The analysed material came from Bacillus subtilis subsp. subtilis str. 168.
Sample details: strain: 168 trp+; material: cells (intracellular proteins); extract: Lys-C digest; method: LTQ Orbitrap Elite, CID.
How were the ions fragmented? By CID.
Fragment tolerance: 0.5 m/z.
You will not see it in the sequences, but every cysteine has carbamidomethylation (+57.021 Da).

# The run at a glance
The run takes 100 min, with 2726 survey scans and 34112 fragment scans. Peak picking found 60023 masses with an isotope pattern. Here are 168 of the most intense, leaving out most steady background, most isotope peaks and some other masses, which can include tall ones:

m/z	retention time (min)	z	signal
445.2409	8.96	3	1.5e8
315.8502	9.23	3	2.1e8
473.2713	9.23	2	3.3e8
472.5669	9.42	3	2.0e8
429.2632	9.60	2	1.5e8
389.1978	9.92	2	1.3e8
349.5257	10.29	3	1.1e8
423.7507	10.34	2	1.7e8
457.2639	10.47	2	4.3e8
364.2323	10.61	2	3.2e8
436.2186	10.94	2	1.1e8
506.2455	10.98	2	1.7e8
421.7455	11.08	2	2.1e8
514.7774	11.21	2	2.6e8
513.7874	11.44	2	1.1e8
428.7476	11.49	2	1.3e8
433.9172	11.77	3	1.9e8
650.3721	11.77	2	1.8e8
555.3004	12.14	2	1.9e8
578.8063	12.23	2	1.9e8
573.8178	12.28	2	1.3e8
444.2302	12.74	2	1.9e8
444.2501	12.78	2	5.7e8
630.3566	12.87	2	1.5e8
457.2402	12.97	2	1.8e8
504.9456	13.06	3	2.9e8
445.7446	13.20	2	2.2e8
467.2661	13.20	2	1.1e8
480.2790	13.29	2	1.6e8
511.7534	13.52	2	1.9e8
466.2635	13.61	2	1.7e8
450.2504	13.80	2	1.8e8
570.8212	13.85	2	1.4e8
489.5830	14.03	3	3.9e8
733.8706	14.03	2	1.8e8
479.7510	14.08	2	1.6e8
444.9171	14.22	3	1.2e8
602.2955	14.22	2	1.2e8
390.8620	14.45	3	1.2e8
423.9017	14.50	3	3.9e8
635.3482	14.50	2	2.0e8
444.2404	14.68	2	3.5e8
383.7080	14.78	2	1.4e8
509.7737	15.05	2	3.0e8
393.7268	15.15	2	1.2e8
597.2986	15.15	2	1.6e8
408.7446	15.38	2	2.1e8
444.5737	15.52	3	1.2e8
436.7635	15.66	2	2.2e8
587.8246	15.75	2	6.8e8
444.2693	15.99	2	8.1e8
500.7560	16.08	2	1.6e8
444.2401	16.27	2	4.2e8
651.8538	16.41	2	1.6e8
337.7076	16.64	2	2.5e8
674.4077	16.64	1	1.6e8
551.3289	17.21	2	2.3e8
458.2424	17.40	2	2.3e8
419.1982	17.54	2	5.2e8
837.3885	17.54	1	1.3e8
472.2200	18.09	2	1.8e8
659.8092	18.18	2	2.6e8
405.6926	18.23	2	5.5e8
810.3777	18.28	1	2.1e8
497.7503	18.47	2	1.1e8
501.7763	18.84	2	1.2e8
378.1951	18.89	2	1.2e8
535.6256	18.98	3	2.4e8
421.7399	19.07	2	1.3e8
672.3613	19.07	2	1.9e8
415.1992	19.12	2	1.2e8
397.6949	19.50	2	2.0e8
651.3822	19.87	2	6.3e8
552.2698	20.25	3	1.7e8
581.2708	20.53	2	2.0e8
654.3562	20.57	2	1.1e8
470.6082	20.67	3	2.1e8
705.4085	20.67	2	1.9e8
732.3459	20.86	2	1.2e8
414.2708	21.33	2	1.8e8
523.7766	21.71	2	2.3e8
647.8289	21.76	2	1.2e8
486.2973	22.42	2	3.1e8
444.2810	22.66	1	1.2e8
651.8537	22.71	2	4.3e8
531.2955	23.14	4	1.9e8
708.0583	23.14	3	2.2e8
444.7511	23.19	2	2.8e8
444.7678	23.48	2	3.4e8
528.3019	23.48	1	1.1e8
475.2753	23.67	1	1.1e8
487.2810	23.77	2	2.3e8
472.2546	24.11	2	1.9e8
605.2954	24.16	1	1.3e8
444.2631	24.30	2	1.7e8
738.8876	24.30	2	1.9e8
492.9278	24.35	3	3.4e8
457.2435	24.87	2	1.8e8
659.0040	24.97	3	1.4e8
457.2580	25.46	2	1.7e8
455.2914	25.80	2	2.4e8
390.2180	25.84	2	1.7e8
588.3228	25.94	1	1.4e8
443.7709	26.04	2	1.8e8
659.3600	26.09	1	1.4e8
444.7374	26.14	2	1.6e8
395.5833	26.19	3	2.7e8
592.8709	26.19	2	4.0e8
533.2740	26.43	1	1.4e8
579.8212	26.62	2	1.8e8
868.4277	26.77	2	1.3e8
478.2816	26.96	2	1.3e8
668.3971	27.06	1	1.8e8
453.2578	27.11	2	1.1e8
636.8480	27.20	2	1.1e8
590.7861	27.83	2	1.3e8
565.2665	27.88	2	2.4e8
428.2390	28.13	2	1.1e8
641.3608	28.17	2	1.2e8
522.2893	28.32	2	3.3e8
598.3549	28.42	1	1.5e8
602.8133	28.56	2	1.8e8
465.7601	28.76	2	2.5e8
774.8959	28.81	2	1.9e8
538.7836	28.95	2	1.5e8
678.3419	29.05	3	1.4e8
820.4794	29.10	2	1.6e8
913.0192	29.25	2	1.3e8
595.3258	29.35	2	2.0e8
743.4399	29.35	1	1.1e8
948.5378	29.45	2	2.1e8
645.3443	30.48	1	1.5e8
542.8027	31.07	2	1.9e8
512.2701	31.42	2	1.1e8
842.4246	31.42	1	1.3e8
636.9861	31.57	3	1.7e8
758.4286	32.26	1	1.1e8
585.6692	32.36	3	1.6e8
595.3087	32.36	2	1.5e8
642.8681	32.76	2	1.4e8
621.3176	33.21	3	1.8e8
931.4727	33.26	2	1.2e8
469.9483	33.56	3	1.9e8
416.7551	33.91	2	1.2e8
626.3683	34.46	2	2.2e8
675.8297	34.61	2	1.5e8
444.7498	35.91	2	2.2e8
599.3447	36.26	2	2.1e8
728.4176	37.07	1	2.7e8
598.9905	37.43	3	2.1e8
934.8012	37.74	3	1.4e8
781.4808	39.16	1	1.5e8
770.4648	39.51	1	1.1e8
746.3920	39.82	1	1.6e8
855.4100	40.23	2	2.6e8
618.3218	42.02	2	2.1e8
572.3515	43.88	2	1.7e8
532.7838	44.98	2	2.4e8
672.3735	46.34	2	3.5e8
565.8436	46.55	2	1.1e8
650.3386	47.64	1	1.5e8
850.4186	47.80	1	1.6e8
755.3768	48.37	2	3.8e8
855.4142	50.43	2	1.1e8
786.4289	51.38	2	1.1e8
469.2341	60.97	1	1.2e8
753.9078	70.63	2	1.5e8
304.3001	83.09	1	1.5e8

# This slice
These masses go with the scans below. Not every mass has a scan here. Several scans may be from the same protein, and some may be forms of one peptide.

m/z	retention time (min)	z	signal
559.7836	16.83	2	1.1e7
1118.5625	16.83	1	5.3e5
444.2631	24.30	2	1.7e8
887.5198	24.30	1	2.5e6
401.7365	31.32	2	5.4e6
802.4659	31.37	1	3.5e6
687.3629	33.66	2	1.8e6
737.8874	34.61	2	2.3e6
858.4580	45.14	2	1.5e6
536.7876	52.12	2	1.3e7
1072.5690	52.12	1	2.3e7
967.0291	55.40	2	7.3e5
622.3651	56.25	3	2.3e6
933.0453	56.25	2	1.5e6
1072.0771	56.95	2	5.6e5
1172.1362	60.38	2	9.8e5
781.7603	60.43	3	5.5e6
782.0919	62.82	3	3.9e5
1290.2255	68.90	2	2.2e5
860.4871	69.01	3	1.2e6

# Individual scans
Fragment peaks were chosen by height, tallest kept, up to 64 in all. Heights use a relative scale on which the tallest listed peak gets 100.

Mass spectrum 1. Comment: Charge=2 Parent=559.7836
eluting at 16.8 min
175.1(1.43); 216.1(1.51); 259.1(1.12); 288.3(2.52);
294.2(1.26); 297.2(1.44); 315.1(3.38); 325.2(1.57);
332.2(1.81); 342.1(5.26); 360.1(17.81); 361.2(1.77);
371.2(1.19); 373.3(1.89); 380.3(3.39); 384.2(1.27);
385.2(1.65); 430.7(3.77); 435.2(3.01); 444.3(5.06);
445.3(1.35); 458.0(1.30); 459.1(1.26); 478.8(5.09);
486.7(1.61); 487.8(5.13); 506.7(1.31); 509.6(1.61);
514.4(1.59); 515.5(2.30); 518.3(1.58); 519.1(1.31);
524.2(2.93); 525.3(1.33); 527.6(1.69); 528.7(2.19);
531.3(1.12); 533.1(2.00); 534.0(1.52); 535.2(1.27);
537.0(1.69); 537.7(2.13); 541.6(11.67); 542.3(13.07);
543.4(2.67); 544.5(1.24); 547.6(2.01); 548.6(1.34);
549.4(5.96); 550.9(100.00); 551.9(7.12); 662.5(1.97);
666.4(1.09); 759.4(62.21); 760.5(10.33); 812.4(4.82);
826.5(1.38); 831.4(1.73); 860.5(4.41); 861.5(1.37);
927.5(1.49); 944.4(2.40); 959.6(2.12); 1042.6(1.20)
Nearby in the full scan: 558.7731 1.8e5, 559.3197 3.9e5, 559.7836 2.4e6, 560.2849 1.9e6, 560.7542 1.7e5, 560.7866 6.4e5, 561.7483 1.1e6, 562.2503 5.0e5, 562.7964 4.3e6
Peak annotations:
  288.3 y2+ +IR
  435.2 y3+ +M(ox)
  549.4 y4+ +N
  759.4 y6+ +PI
  380.3 y6++
  860.5 y7+ +T
  430.7 y7++
  487.8 y8++ +N
  360.1 b4+
  944.4 b9+
  478.8 y8-H2O++
  342.1 b4-H2O+
  542.3 a6+
  550.9 parent-H2O++
  361.2 b4+ iso1
  760.5 y6+ iso1
  861.5 y7+ iso1
Possible sequences: {"GSNTPINM(ox)IR": "99%"}

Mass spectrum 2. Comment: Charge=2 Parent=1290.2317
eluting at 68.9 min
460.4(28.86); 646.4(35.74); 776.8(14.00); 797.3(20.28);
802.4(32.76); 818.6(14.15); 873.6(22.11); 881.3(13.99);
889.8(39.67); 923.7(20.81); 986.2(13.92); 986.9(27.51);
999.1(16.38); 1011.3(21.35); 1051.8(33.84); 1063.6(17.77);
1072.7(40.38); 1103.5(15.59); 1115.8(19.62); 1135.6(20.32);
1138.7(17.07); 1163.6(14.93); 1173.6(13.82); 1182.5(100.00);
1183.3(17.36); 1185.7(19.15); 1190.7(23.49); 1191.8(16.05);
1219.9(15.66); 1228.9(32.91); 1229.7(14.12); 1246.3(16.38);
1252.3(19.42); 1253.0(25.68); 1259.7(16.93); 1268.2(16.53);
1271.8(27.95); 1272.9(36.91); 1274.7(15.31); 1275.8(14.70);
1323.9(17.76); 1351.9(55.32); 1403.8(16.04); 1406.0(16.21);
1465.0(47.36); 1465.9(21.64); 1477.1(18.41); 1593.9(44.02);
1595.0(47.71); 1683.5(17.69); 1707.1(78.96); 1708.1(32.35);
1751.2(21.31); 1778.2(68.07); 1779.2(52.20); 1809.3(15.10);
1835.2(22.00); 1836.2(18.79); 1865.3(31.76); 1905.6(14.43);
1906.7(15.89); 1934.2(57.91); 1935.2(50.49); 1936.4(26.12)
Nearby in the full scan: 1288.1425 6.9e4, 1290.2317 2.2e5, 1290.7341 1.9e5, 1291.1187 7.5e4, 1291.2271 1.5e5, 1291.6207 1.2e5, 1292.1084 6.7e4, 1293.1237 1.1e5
Peak annotations:
  460.4 y4+
  646.4 y6+ +AD
  802.4 y8+ +GV
  873.6 y9+ +A
  986.9 y10+ +L
  1115.8 y11+ +E
  1228.9 y12+ +L
  1751.2 y17+
  1865.3 y19+ +GG
  1103.5 y23++
  1182.5 y25++ +GT
  1253.0 b14+
  1351.9 b15+ +V
  1465.0 b16+ +L
  1593.9 b17+ +E
  1707.1 b18+ +L
  1778.2 b19+ +A
  889.8 b19++
  1835.2 b20+ +G
  1934.2 b21+ +V
  1323.9 a15+
  1465.9 b16+ iso1
  1595.0 b17+ iso1
  1708.1 b18+ iso1
  1779.2 b19+ iso1
  1836.2 b20+ iso1
  1935.2 b21+ iso1
Possible sequences: {"SEGTGVIAGGPVRAVLELAGVADILSK": "90%"}

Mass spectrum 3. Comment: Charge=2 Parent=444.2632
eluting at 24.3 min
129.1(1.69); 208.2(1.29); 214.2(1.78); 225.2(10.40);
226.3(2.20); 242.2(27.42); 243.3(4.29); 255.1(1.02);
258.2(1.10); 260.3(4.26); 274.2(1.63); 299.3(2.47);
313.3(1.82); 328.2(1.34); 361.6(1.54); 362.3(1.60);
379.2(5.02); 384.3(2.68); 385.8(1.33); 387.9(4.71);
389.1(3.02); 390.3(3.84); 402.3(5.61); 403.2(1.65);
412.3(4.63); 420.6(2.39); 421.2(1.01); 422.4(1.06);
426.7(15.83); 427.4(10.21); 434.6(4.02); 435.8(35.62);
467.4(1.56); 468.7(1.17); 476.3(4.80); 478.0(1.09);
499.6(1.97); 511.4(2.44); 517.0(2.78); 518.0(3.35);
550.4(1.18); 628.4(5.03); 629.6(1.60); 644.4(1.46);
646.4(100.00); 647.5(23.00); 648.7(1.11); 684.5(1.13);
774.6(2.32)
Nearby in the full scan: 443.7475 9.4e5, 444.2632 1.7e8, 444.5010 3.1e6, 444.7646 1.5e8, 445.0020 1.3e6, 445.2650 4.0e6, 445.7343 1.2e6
Peak annotations:
  260.3 y2+ +LK
  476.3 y4+ +SE
  646.4 y6+ +GL
  774.6 y7+ +Q
  387.9 y7++
  242.2 b2+ +LQ
  299.3 b3+ +G
  412.3 b4+ +L
  225.2 b2-NH3+
  384.3 a4+
  647.5 y6+ iso1
Possible sequences: {"LQGLSELK": "99%"}

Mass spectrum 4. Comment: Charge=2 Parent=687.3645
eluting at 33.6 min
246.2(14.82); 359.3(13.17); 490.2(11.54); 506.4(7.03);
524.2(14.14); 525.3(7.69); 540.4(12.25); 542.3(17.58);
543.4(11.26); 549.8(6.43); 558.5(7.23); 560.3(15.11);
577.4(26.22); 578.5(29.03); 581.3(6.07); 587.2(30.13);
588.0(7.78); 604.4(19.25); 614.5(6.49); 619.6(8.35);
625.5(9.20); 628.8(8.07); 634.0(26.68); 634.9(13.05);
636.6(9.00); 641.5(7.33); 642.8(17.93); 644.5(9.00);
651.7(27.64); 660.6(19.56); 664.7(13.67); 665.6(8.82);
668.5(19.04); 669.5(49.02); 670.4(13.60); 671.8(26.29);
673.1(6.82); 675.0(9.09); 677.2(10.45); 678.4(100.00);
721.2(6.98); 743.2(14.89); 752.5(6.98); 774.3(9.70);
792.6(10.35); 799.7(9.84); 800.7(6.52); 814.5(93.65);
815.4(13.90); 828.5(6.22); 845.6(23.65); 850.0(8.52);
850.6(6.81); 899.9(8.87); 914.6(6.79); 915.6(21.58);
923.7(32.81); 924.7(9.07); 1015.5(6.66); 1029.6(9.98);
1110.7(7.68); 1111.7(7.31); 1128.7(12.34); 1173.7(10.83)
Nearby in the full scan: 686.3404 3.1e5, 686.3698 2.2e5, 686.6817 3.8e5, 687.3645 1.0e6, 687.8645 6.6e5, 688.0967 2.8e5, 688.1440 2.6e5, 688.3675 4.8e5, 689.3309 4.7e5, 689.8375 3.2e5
Peak annotations:
  246.2 y2+ +RA
  359.3 y3+ +I
  490.2 y4+ +M
  604.4 y5+ +N
  814.5 y7+ +PI
  915.6 y8+ +T
  1029.6 y9+ +N
  1173.7 y11+ +GS
  587.2 y11++
  560.3 b6+
  1015.5 b10+
  1128.7 b11+ +I
  506.4 y9-H2O++
  542.3 b6-H2O+
  752.5 b8-H2O+
  1110.7 b11-H2O+
  678.4 parent-H2O++
  815.4 y7+ iso1
Possible sequences: {"SLGSNTPINMIRA": "99%"}

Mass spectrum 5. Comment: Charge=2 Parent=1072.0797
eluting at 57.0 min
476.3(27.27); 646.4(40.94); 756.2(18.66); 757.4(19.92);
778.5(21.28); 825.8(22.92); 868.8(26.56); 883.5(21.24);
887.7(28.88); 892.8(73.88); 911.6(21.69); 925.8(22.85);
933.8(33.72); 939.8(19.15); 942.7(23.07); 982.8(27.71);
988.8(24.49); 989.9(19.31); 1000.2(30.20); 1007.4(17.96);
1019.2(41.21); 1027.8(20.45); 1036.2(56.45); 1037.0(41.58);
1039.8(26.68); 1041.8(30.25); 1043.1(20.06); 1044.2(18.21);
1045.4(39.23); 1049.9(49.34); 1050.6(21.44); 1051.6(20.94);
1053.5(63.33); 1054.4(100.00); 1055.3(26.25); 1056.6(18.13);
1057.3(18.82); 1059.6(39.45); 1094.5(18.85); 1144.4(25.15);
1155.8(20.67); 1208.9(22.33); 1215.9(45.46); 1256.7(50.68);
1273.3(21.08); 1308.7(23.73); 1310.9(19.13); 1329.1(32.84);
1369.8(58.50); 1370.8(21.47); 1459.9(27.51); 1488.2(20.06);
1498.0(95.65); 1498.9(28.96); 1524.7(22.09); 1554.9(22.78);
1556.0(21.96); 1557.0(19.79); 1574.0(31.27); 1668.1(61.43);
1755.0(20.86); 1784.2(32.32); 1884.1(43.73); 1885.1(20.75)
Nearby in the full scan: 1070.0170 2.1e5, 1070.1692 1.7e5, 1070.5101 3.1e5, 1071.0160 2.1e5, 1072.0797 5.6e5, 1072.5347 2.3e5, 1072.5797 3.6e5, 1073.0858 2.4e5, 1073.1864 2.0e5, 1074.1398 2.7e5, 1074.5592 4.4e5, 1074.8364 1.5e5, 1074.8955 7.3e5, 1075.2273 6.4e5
Compared with scan 3, the neutral mass is about 1255.63 Da heavier. The peaks in common include that scan's y4+ and y6+. Moved by the same mass: that scan's b2+ to 1498.0 (b14+ here), b3+ to 1554.9 (b15+ here), b4+ to 1668.1 (b16+ here).
Peak annotations:
  476.3 y4+
  646.4 y6+ +GL
  887.7 y8+ +LQ
  988.8 y9+ +T
  1059.6 y10+ +A
  1215.9 y11+ +R
  1329.1 y12+ +I
  1459.9 y13+ +M
  1574.0 y14+ +N
  1784.2 y16+ +PI
  892.8 y16++
  1000.2 y18++ +NT
  1155.8 b11+
  1256.7 b12+ +T
  1369.8 b13+ +L
  1498.0 b14+ +Q
  1554.9 b15+ +G
  1668.1 b16+ +L
  1755.0 b17+ +S
  1884.1 b18+ +E
  1310.9 y12-H2O+
  911.6 b9-NH3+
  989.9 y9+ iso1
  1370.8 b13+ iso1
  1498.9 b14+ iso1
  1556.0 b15+ iso1
Possible sequences: {"GSNTPINMIRATLQGLSELK": "99%"}

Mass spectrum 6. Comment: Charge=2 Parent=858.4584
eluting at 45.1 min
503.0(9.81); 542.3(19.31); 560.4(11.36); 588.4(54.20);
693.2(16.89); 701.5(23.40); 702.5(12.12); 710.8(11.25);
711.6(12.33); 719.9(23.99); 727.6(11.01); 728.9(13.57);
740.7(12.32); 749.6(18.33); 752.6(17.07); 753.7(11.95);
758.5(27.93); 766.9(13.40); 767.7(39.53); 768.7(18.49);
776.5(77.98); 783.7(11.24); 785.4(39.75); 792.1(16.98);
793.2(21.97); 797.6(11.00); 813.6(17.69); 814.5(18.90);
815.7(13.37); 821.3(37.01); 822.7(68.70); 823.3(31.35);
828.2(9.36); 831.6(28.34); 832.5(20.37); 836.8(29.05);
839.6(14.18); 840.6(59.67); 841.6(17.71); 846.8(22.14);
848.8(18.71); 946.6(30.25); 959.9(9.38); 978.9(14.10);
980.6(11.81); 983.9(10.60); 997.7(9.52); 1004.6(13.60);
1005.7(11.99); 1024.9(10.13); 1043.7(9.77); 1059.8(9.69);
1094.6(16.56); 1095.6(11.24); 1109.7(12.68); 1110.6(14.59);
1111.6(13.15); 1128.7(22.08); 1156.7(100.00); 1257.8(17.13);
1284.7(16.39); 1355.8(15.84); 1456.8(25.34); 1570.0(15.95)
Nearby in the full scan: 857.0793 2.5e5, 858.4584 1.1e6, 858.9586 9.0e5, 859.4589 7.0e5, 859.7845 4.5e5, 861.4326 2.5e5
Relative to scan 4, this peptide measures about 342.19 Da heavier. Shared peaks include scan 4's b6+ and b11+. Moved by the same mass: that scan's y2+ to 588.4 (y5+ here), y3+ to 701.5 (y6+ here), y4+ to 832.5 (y7+ here), y5+ to 946.6 (y8+ here), y7+ to 1156.7 (y10+ here).
Peak annotations:
  588.4 y5+
  701.5 y6+ +I
  832.5 y7+ +M
  946.6 y8+ +N
  1059.8 y9+ +I
  1156.7 y10+ +P
  1257.8 y11+ +T
  758.5 y14++ +GSN
  560.4 b6+
  1128.7 b11+
  1284.7 b12+ +R
  1355.8 b13+ +A
  1456.8 b14+ +T
  1570.0 b15+ +L
  785.4 b15++
  814.5 y7-H2O+
  542.3 b6-H2O+
  1110.6 b11-H2O+
  702.5 y6+ iso1
Possible sequences: {"SLGSNTPINMIRATLQ": "99%"}

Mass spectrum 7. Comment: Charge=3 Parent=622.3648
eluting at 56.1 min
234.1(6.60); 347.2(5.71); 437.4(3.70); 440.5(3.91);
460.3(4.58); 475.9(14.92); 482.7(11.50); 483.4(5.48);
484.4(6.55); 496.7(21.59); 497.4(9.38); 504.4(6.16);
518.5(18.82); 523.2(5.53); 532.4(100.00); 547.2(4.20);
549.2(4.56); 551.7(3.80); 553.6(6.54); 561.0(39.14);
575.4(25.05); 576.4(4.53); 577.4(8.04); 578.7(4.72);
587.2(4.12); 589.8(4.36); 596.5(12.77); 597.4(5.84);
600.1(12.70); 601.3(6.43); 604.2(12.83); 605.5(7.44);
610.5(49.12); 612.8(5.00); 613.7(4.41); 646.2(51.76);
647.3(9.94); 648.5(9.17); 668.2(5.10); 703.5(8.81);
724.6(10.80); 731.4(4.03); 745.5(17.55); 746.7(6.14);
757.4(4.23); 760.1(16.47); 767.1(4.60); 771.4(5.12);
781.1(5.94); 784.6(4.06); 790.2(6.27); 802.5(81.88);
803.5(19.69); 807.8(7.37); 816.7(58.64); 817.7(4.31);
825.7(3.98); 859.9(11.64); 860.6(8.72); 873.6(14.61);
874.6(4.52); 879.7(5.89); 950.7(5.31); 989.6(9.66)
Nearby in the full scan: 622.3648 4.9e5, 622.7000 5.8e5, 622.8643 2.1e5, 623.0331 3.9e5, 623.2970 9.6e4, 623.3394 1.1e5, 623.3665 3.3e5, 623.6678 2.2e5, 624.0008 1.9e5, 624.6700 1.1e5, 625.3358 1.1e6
Relative to scan 2, the neutral mass is about 714.38 Da lighter. Shared peaks include scan 2's y4+, y8+ and y9+. Moved by the same mass, divided by the ion's charge: scan 2's b17+ to 879.7 (b9+ here), b19++ to 532.4 (b11++ here).
Peak annotations:
  347.2 y3+ +LSK
  460.3 y4+ +I
  575.4 y5+ +D
  745.5 y7+ +VA
  802.5 y8+ +G
  873.6 y9+ +A
  437.4 y9++
  879.7 b9+
  440.5 b9++
  496.7 b10++ +L
  532.4 b11++ +A
  561.0 b12++ +G
  610.5 b13++ +V
  646.2 b14++ +A
  703.5 b15++ +D
  760.1 b16++ +I
  816.7 b17++ +L
  859.9 b18++ +S
  784.6 y8-H2O+
  576.4 y5+ iso1
  746.7 y7+ iso1
  803.5 y8+ iso1
  874.6 y9+ iso1
Possible sequences: {"GGPVRAVLELAGVADILSK": "99%"}

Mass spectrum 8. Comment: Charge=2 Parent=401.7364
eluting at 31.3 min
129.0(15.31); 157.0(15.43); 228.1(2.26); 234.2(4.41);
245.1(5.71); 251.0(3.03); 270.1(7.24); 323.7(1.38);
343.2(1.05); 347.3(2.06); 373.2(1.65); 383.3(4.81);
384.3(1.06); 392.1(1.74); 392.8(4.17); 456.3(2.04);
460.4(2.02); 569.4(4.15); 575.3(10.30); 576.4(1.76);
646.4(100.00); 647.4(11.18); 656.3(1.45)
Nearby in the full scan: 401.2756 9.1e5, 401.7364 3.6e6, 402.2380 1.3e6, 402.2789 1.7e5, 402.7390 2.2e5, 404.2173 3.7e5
Relative to scan 7, this peptide measures about 1062.61 Da lighter. Shared peaks include that scan's y3+, y4+ and y5+.
Peak annotations:
  234.2 y2+ +SK
  347.3 y3+ +L
  460.4 y4+ +I
  575.3 y5+ +D
  646.4 y6+ +A
  157.0 b2+ +GV
  228.1 b3+ +A
  343.2 b4+ +D
  456.3 b5+ +I
  569.4 b6+ +L
  129.0 a2+ or y1-H2O+
  392.8 parent-H2O++
  576.4 y5+ iso1
  647.4 y6+ iso1
Possible sequences: {"GVADILSK": "99%"}

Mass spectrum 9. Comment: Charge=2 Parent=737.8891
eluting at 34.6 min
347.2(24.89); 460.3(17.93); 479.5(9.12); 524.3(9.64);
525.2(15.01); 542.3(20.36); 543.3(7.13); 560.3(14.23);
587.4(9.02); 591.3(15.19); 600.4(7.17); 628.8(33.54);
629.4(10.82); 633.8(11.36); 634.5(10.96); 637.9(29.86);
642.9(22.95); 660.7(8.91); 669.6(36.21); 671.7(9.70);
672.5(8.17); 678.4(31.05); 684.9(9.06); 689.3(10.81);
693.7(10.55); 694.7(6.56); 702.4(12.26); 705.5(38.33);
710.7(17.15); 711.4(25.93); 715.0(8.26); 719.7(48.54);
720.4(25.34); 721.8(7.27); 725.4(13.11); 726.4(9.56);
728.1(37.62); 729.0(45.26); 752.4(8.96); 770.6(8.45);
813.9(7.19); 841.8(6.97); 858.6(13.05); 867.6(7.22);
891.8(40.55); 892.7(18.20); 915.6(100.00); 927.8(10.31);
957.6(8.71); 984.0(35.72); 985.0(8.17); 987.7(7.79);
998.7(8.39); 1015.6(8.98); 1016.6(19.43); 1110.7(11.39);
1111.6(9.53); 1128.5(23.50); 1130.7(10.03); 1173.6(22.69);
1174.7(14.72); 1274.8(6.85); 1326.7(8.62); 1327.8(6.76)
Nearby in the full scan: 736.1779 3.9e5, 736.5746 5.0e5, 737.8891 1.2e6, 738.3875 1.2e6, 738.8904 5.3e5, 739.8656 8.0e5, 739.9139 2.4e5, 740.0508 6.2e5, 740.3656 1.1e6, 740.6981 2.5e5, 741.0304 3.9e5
Against scan 4, the neutral mass is about 101.05 Da heavier. The peaks in common include scan 4's b6+, b10+ and b11+. Moved by the same mass: scan 4's y2+ to 347.2 (y3+ here), y3+ to 460.3 (y4+ here), y4+ to 591.3 (y5+ here), y5+ to 705.5 (y6+ here), y7+ to 915.6 (y8+ here).
Peak annotations:
  347.2 y3+ +RAT
  460.3 y4+ +I
  591.3 y5+ +M
  705.5 y6+ +N
  915.6 y8+ +PI
  1016.6 y9+ +T
  1130.7 y10+ +N
  1274.8 y12+ +GS
  637.9 y12++
  560.3 b6+
  770.6 b8+ +PI
  1015.6 b10+ +NM
  1128.5 b11+ +I
  678.4 b13++ +RA
  600.4 y11-H2O++
  542.3 b6-H2O+
  752.4 b8-H2O+
  867.6 b9-NH3+
  1110.7 b11-H2O+
  987.7 a10+
  729.0 parent-H2O++
  1111.6 b11-H2O+ iso1
Possible sequences: {"SLGSNTPINMIRAT": "99%"}

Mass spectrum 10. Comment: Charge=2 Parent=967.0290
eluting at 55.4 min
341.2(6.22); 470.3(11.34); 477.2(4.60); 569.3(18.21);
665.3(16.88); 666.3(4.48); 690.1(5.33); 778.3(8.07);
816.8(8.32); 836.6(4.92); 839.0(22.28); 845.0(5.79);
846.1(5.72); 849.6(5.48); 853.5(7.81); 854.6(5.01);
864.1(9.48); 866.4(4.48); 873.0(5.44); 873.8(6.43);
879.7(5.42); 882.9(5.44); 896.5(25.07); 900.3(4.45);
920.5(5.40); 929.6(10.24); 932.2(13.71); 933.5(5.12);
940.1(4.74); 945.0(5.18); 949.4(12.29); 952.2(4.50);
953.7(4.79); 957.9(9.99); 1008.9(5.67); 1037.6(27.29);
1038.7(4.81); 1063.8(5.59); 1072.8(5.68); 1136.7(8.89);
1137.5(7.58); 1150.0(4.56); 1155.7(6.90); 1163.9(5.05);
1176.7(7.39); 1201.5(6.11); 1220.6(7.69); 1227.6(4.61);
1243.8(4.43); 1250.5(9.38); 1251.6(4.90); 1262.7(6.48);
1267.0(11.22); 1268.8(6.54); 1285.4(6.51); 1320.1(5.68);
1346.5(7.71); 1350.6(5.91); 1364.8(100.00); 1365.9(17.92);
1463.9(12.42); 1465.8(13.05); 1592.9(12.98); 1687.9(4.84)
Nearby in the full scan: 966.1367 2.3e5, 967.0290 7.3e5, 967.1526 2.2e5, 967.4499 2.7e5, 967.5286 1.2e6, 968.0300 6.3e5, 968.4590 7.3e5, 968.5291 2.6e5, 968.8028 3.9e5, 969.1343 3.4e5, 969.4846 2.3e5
Peak annotations:
  665.3 y6+
  778.3 y7+ +I
  1037.6 y10+ +GTT
  1136.7 y11+ +V
  1364.8 y13+ +PM
  1463.9 y14+ +V
  1592.9 y15+ +E
  853.5 y16++ +I
  341.2 b3+ +NLI
  470.3 b4+ +E
  569.3 b5+ +V
  896.5 b8+ +PMV
  953.7 b9+ +G
  1155.7 b11+ +TT
  1268.8 b12+ +I
  873.0 b16++
  929.6 b17++ +I
  1687.9 y16-H2O+
  864.1 b16-H2O++
  957.9 parent-H2O++
  666.3 y6+ iso1
  1038.7 y10+ iso1
Possible sequences: {"NLIEVPMVGTTIPHEIIG": "99%"}

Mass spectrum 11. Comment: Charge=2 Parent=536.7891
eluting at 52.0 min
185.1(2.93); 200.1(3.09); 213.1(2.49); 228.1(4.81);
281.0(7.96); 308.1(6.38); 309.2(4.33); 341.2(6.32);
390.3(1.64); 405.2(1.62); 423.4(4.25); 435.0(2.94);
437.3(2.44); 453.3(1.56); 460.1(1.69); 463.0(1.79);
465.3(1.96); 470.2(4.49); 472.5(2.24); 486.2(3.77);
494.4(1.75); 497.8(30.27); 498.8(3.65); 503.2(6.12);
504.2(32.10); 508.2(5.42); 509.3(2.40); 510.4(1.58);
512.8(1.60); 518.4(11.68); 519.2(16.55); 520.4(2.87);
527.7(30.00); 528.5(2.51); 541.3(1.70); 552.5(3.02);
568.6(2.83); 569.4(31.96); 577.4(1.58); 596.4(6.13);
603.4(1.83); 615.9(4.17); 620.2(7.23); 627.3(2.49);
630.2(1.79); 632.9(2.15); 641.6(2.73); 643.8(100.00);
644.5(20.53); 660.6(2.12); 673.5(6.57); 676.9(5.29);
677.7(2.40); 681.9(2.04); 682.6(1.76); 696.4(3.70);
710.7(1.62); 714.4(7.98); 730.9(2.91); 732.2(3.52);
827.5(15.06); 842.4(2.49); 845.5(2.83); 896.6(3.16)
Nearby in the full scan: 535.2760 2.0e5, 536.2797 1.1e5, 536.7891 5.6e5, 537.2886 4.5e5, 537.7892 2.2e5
Compared with scan 10, the neutral mass is about 860.48 Da lighter. The peaks in common include that scan's b3+, b4+, b5+ and b8+. Shifted by that mass: scan 10's y13+ to 504.2 (y5+ here).
Peak annotations:
  504.2 y5+
  845.5 y8+ +IEV
  228.1 b2+ +NL
  341.2 b3+ +I
  470.2 b4+ +E
  569.4 b5+ +V
  896.6 b8+ +PMV
  486.2 y5-H2O+
  714.4 y7-H2O+
  827.5 y8-H2O+
  200.1 a2+
  527.7 parent-H2O++
Possible sequences: {"NLIEVPMVGT": "99%"}

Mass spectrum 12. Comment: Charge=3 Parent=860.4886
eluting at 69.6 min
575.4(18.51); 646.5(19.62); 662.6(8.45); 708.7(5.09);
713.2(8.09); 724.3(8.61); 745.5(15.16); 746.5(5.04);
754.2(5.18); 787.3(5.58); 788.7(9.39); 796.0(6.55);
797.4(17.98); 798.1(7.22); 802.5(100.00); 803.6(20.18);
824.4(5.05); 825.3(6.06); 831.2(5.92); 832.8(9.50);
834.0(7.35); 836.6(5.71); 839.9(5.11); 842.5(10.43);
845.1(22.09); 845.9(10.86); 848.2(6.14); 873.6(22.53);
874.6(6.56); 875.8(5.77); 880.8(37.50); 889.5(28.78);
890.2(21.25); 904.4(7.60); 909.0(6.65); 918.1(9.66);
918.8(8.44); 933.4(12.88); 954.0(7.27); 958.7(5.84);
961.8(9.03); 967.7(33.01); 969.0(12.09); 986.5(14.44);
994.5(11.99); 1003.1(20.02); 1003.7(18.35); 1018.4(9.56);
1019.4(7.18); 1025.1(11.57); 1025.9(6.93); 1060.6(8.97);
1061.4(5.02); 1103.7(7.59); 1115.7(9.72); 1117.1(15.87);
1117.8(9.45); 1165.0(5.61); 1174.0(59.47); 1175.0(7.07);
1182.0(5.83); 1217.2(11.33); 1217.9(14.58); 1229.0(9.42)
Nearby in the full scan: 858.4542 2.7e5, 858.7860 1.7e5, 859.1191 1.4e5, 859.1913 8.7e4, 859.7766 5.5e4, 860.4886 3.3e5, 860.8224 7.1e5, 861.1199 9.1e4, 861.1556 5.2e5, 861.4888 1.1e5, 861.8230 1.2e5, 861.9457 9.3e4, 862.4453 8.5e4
Same neutral mass as scan 2, in a different charge state. Shared peaks include that scan's b19++, y6+, y8+, y9+, y10+ and y11+.
Peak annotations:
  575.4 y5+
  646.5 y6+ +A
  745.5 y7+ +V
  802.5 y8+ +G
  873.6 y9+ +A
  986.5 y10+ +L
  1115.7 y11+ +E
  933.4 y19++
  1025.1 y21++ +IA
  797.4 b17++
  889.5 b19++ +LA
  918.1 b20++ +G
  967.7 b21++ +V
  1003.1 b22++ +A
  1060.6 b23++ +D
  1117.1 b24++ +I
  1174.0 b25++ +L
  1217.2 b26++ +S
  845.1 b18-H2O++
  880.8 b19-H2O++
  788.7 b17-H2O++ or y25+++
  746.5 y7+ iso1
  803.6 y8+ iso1
  874.6 y9+ iso1
Possible sequences: {"SEGTGVIAGGPVRAVLELAGVADILSK": "99%"}

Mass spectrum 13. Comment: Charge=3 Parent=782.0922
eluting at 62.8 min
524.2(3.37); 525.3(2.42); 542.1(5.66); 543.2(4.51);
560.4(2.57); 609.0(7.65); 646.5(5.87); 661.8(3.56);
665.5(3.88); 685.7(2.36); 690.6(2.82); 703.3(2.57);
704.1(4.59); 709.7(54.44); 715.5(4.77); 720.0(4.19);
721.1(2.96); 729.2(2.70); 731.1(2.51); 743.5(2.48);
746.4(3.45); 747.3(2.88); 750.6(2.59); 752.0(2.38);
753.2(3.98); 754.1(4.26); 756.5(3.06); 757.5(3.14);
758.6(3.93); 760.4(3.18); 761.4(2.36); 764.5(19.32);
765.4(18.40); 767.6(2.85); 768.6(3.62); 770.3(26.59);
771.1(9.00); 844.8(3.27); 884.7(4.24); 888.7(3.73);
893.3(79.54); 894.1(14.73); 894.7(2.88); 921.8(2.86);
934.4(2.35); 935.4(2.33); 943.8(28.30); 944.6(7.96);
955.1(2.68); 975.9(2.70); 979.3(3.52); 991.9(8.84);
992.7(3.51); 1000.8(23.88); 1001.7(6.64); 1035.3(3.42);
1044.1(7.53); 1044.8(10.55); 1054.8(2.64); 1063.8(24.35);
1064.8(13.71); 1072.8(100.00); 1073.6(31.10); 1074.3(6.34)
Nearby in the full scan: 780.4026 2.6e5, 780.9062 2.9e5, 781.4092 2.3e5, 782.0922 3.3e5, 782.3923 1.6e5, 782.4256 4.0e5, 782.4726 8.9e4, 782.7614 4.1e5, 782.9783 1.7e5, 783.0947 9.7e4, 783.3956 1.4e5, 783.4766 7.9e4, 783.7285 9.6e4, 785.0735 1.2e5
Peak annotations:
  646.5 y6+
  893.3 y16++
  943.8 y17++ +T
  1000.8 y18++ +N
  1072.8 y20++ +GS
  770.3 b8+
  1063.8 y20-H2O++
  771.1 b8+ iso1
Possible sequences: {"SLGSNTPINMIRATLQ(deam)GLSELK": "90%"}

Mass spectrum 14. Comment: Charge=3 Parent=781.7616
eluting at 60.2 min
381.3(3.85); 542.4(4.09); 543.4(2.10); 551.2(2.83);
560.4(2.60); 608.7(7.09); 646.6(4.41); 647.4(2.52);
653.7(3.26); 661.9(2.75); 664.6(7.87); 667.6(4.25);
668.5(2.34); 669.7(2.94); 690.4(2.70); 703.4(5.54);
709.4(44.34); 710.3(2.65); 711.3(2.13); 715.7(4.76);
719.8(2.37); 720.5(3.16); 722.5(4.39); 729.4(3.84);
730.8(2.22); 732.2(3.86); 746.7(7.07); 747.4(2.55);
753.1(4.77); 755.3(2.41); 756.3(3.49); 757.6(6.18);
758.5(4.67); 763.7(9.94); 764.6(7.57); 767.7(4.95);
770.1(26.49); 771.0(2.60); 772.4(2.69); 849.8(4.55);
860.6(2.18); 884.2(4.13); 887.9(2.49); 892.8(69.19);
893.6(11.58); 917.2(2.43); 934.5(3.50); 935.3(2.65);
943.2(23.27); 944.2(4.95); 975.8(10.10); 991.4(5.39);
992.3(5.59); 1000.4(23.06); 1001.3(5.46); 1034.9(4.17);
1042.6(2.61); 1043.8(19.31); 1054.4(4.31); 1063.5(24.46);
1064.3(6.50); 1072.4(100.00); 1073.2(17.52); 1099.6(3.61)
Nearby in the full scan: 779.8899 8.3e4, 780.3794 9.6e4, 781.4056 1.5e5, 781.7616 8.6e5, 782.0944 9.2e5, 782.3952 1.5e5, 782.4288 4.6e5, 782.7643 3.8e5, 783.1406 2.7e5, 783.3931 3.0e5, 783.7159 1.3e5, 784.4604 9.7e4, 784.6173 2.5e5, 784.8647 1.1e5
Relative to scan 13, the neutral mass is about 0.99 Da lighter. Recurring here: scan 13's b8+, y18++ and y20++.
Peak annotations:
  892.8 y16++
  943.2 y17++ +T
  1000.4 y18++ +N
  1043.8 y19++ +S
  1072.4 y20++ +G
  770.1 b8+
  1063.5 y20-H2O++ or y20-NH3++
  771.0 b8+ iso1
Possible sequences: {"SLGSNTPINMIRATLQGLSELK": "99%"}

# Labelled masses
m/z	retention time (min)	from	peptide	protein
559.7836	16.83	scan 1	GSNTPINM(ox)IR	rpsE
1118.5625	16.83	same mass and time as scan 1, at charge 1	GSNTPINM(ox)IR	rpsE
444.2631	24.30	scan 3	LQGLSELK	rpsE
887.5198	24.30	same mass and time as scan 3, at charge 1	LQGLSELK	rpsE
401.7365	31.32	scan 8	GVADILSK	rpsE
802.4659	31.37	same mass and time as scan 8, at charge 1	GVADILSK	rpsE
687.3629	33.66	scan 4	SLGSNTPINMIRA	rpsE
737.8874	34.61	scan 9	SLGSNTPINMIRAT	rpsE
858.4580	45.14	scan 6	SLGSNTPINMIRATLQ	rpsE
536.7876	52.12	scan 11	NLIEVPMVGT	rpsE
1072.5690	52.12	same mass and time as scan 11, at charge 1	NLIEVPMVGT	rpsE
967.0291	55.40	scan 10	NLIEVPMVGTTIPHEIIG	rpsE
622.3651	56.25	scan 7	GGPVRAVLELAGVADILSK	rpsE
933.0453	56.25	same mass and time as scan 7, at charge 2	GGPVRAVLELAGVADILSK	rpsE
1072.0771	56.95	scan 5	GSNTPINMIRATLQGLSELK	rpsE
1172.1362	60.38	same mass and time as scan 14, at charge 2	SLGSNTPINMIRATLQGLSELK	rpsE
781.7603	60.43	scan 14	SLGSNTPINMIRATLQGLSELK	rpsE
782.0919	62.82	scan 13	SLGSNTPINMIRATLQ(deam)GLSELK	rpsE
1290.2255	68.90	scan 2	SEGTGVIAGGPVRAVLELAGVADILSK	rpsE
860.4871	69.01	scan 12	SEGTGVIAGGPVRAVLELAGVADILSK	rpsE

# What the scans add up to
- Scans 1, 2, 3, 4, 5, 6, 7, 8, 9, 10, 11, 12, 13 and 14: 12 peptides of Small ribosomal subunit protein uS5 (rpsE, P21467). These scans cover residues 70-87 and 100-148 of its 166 residues.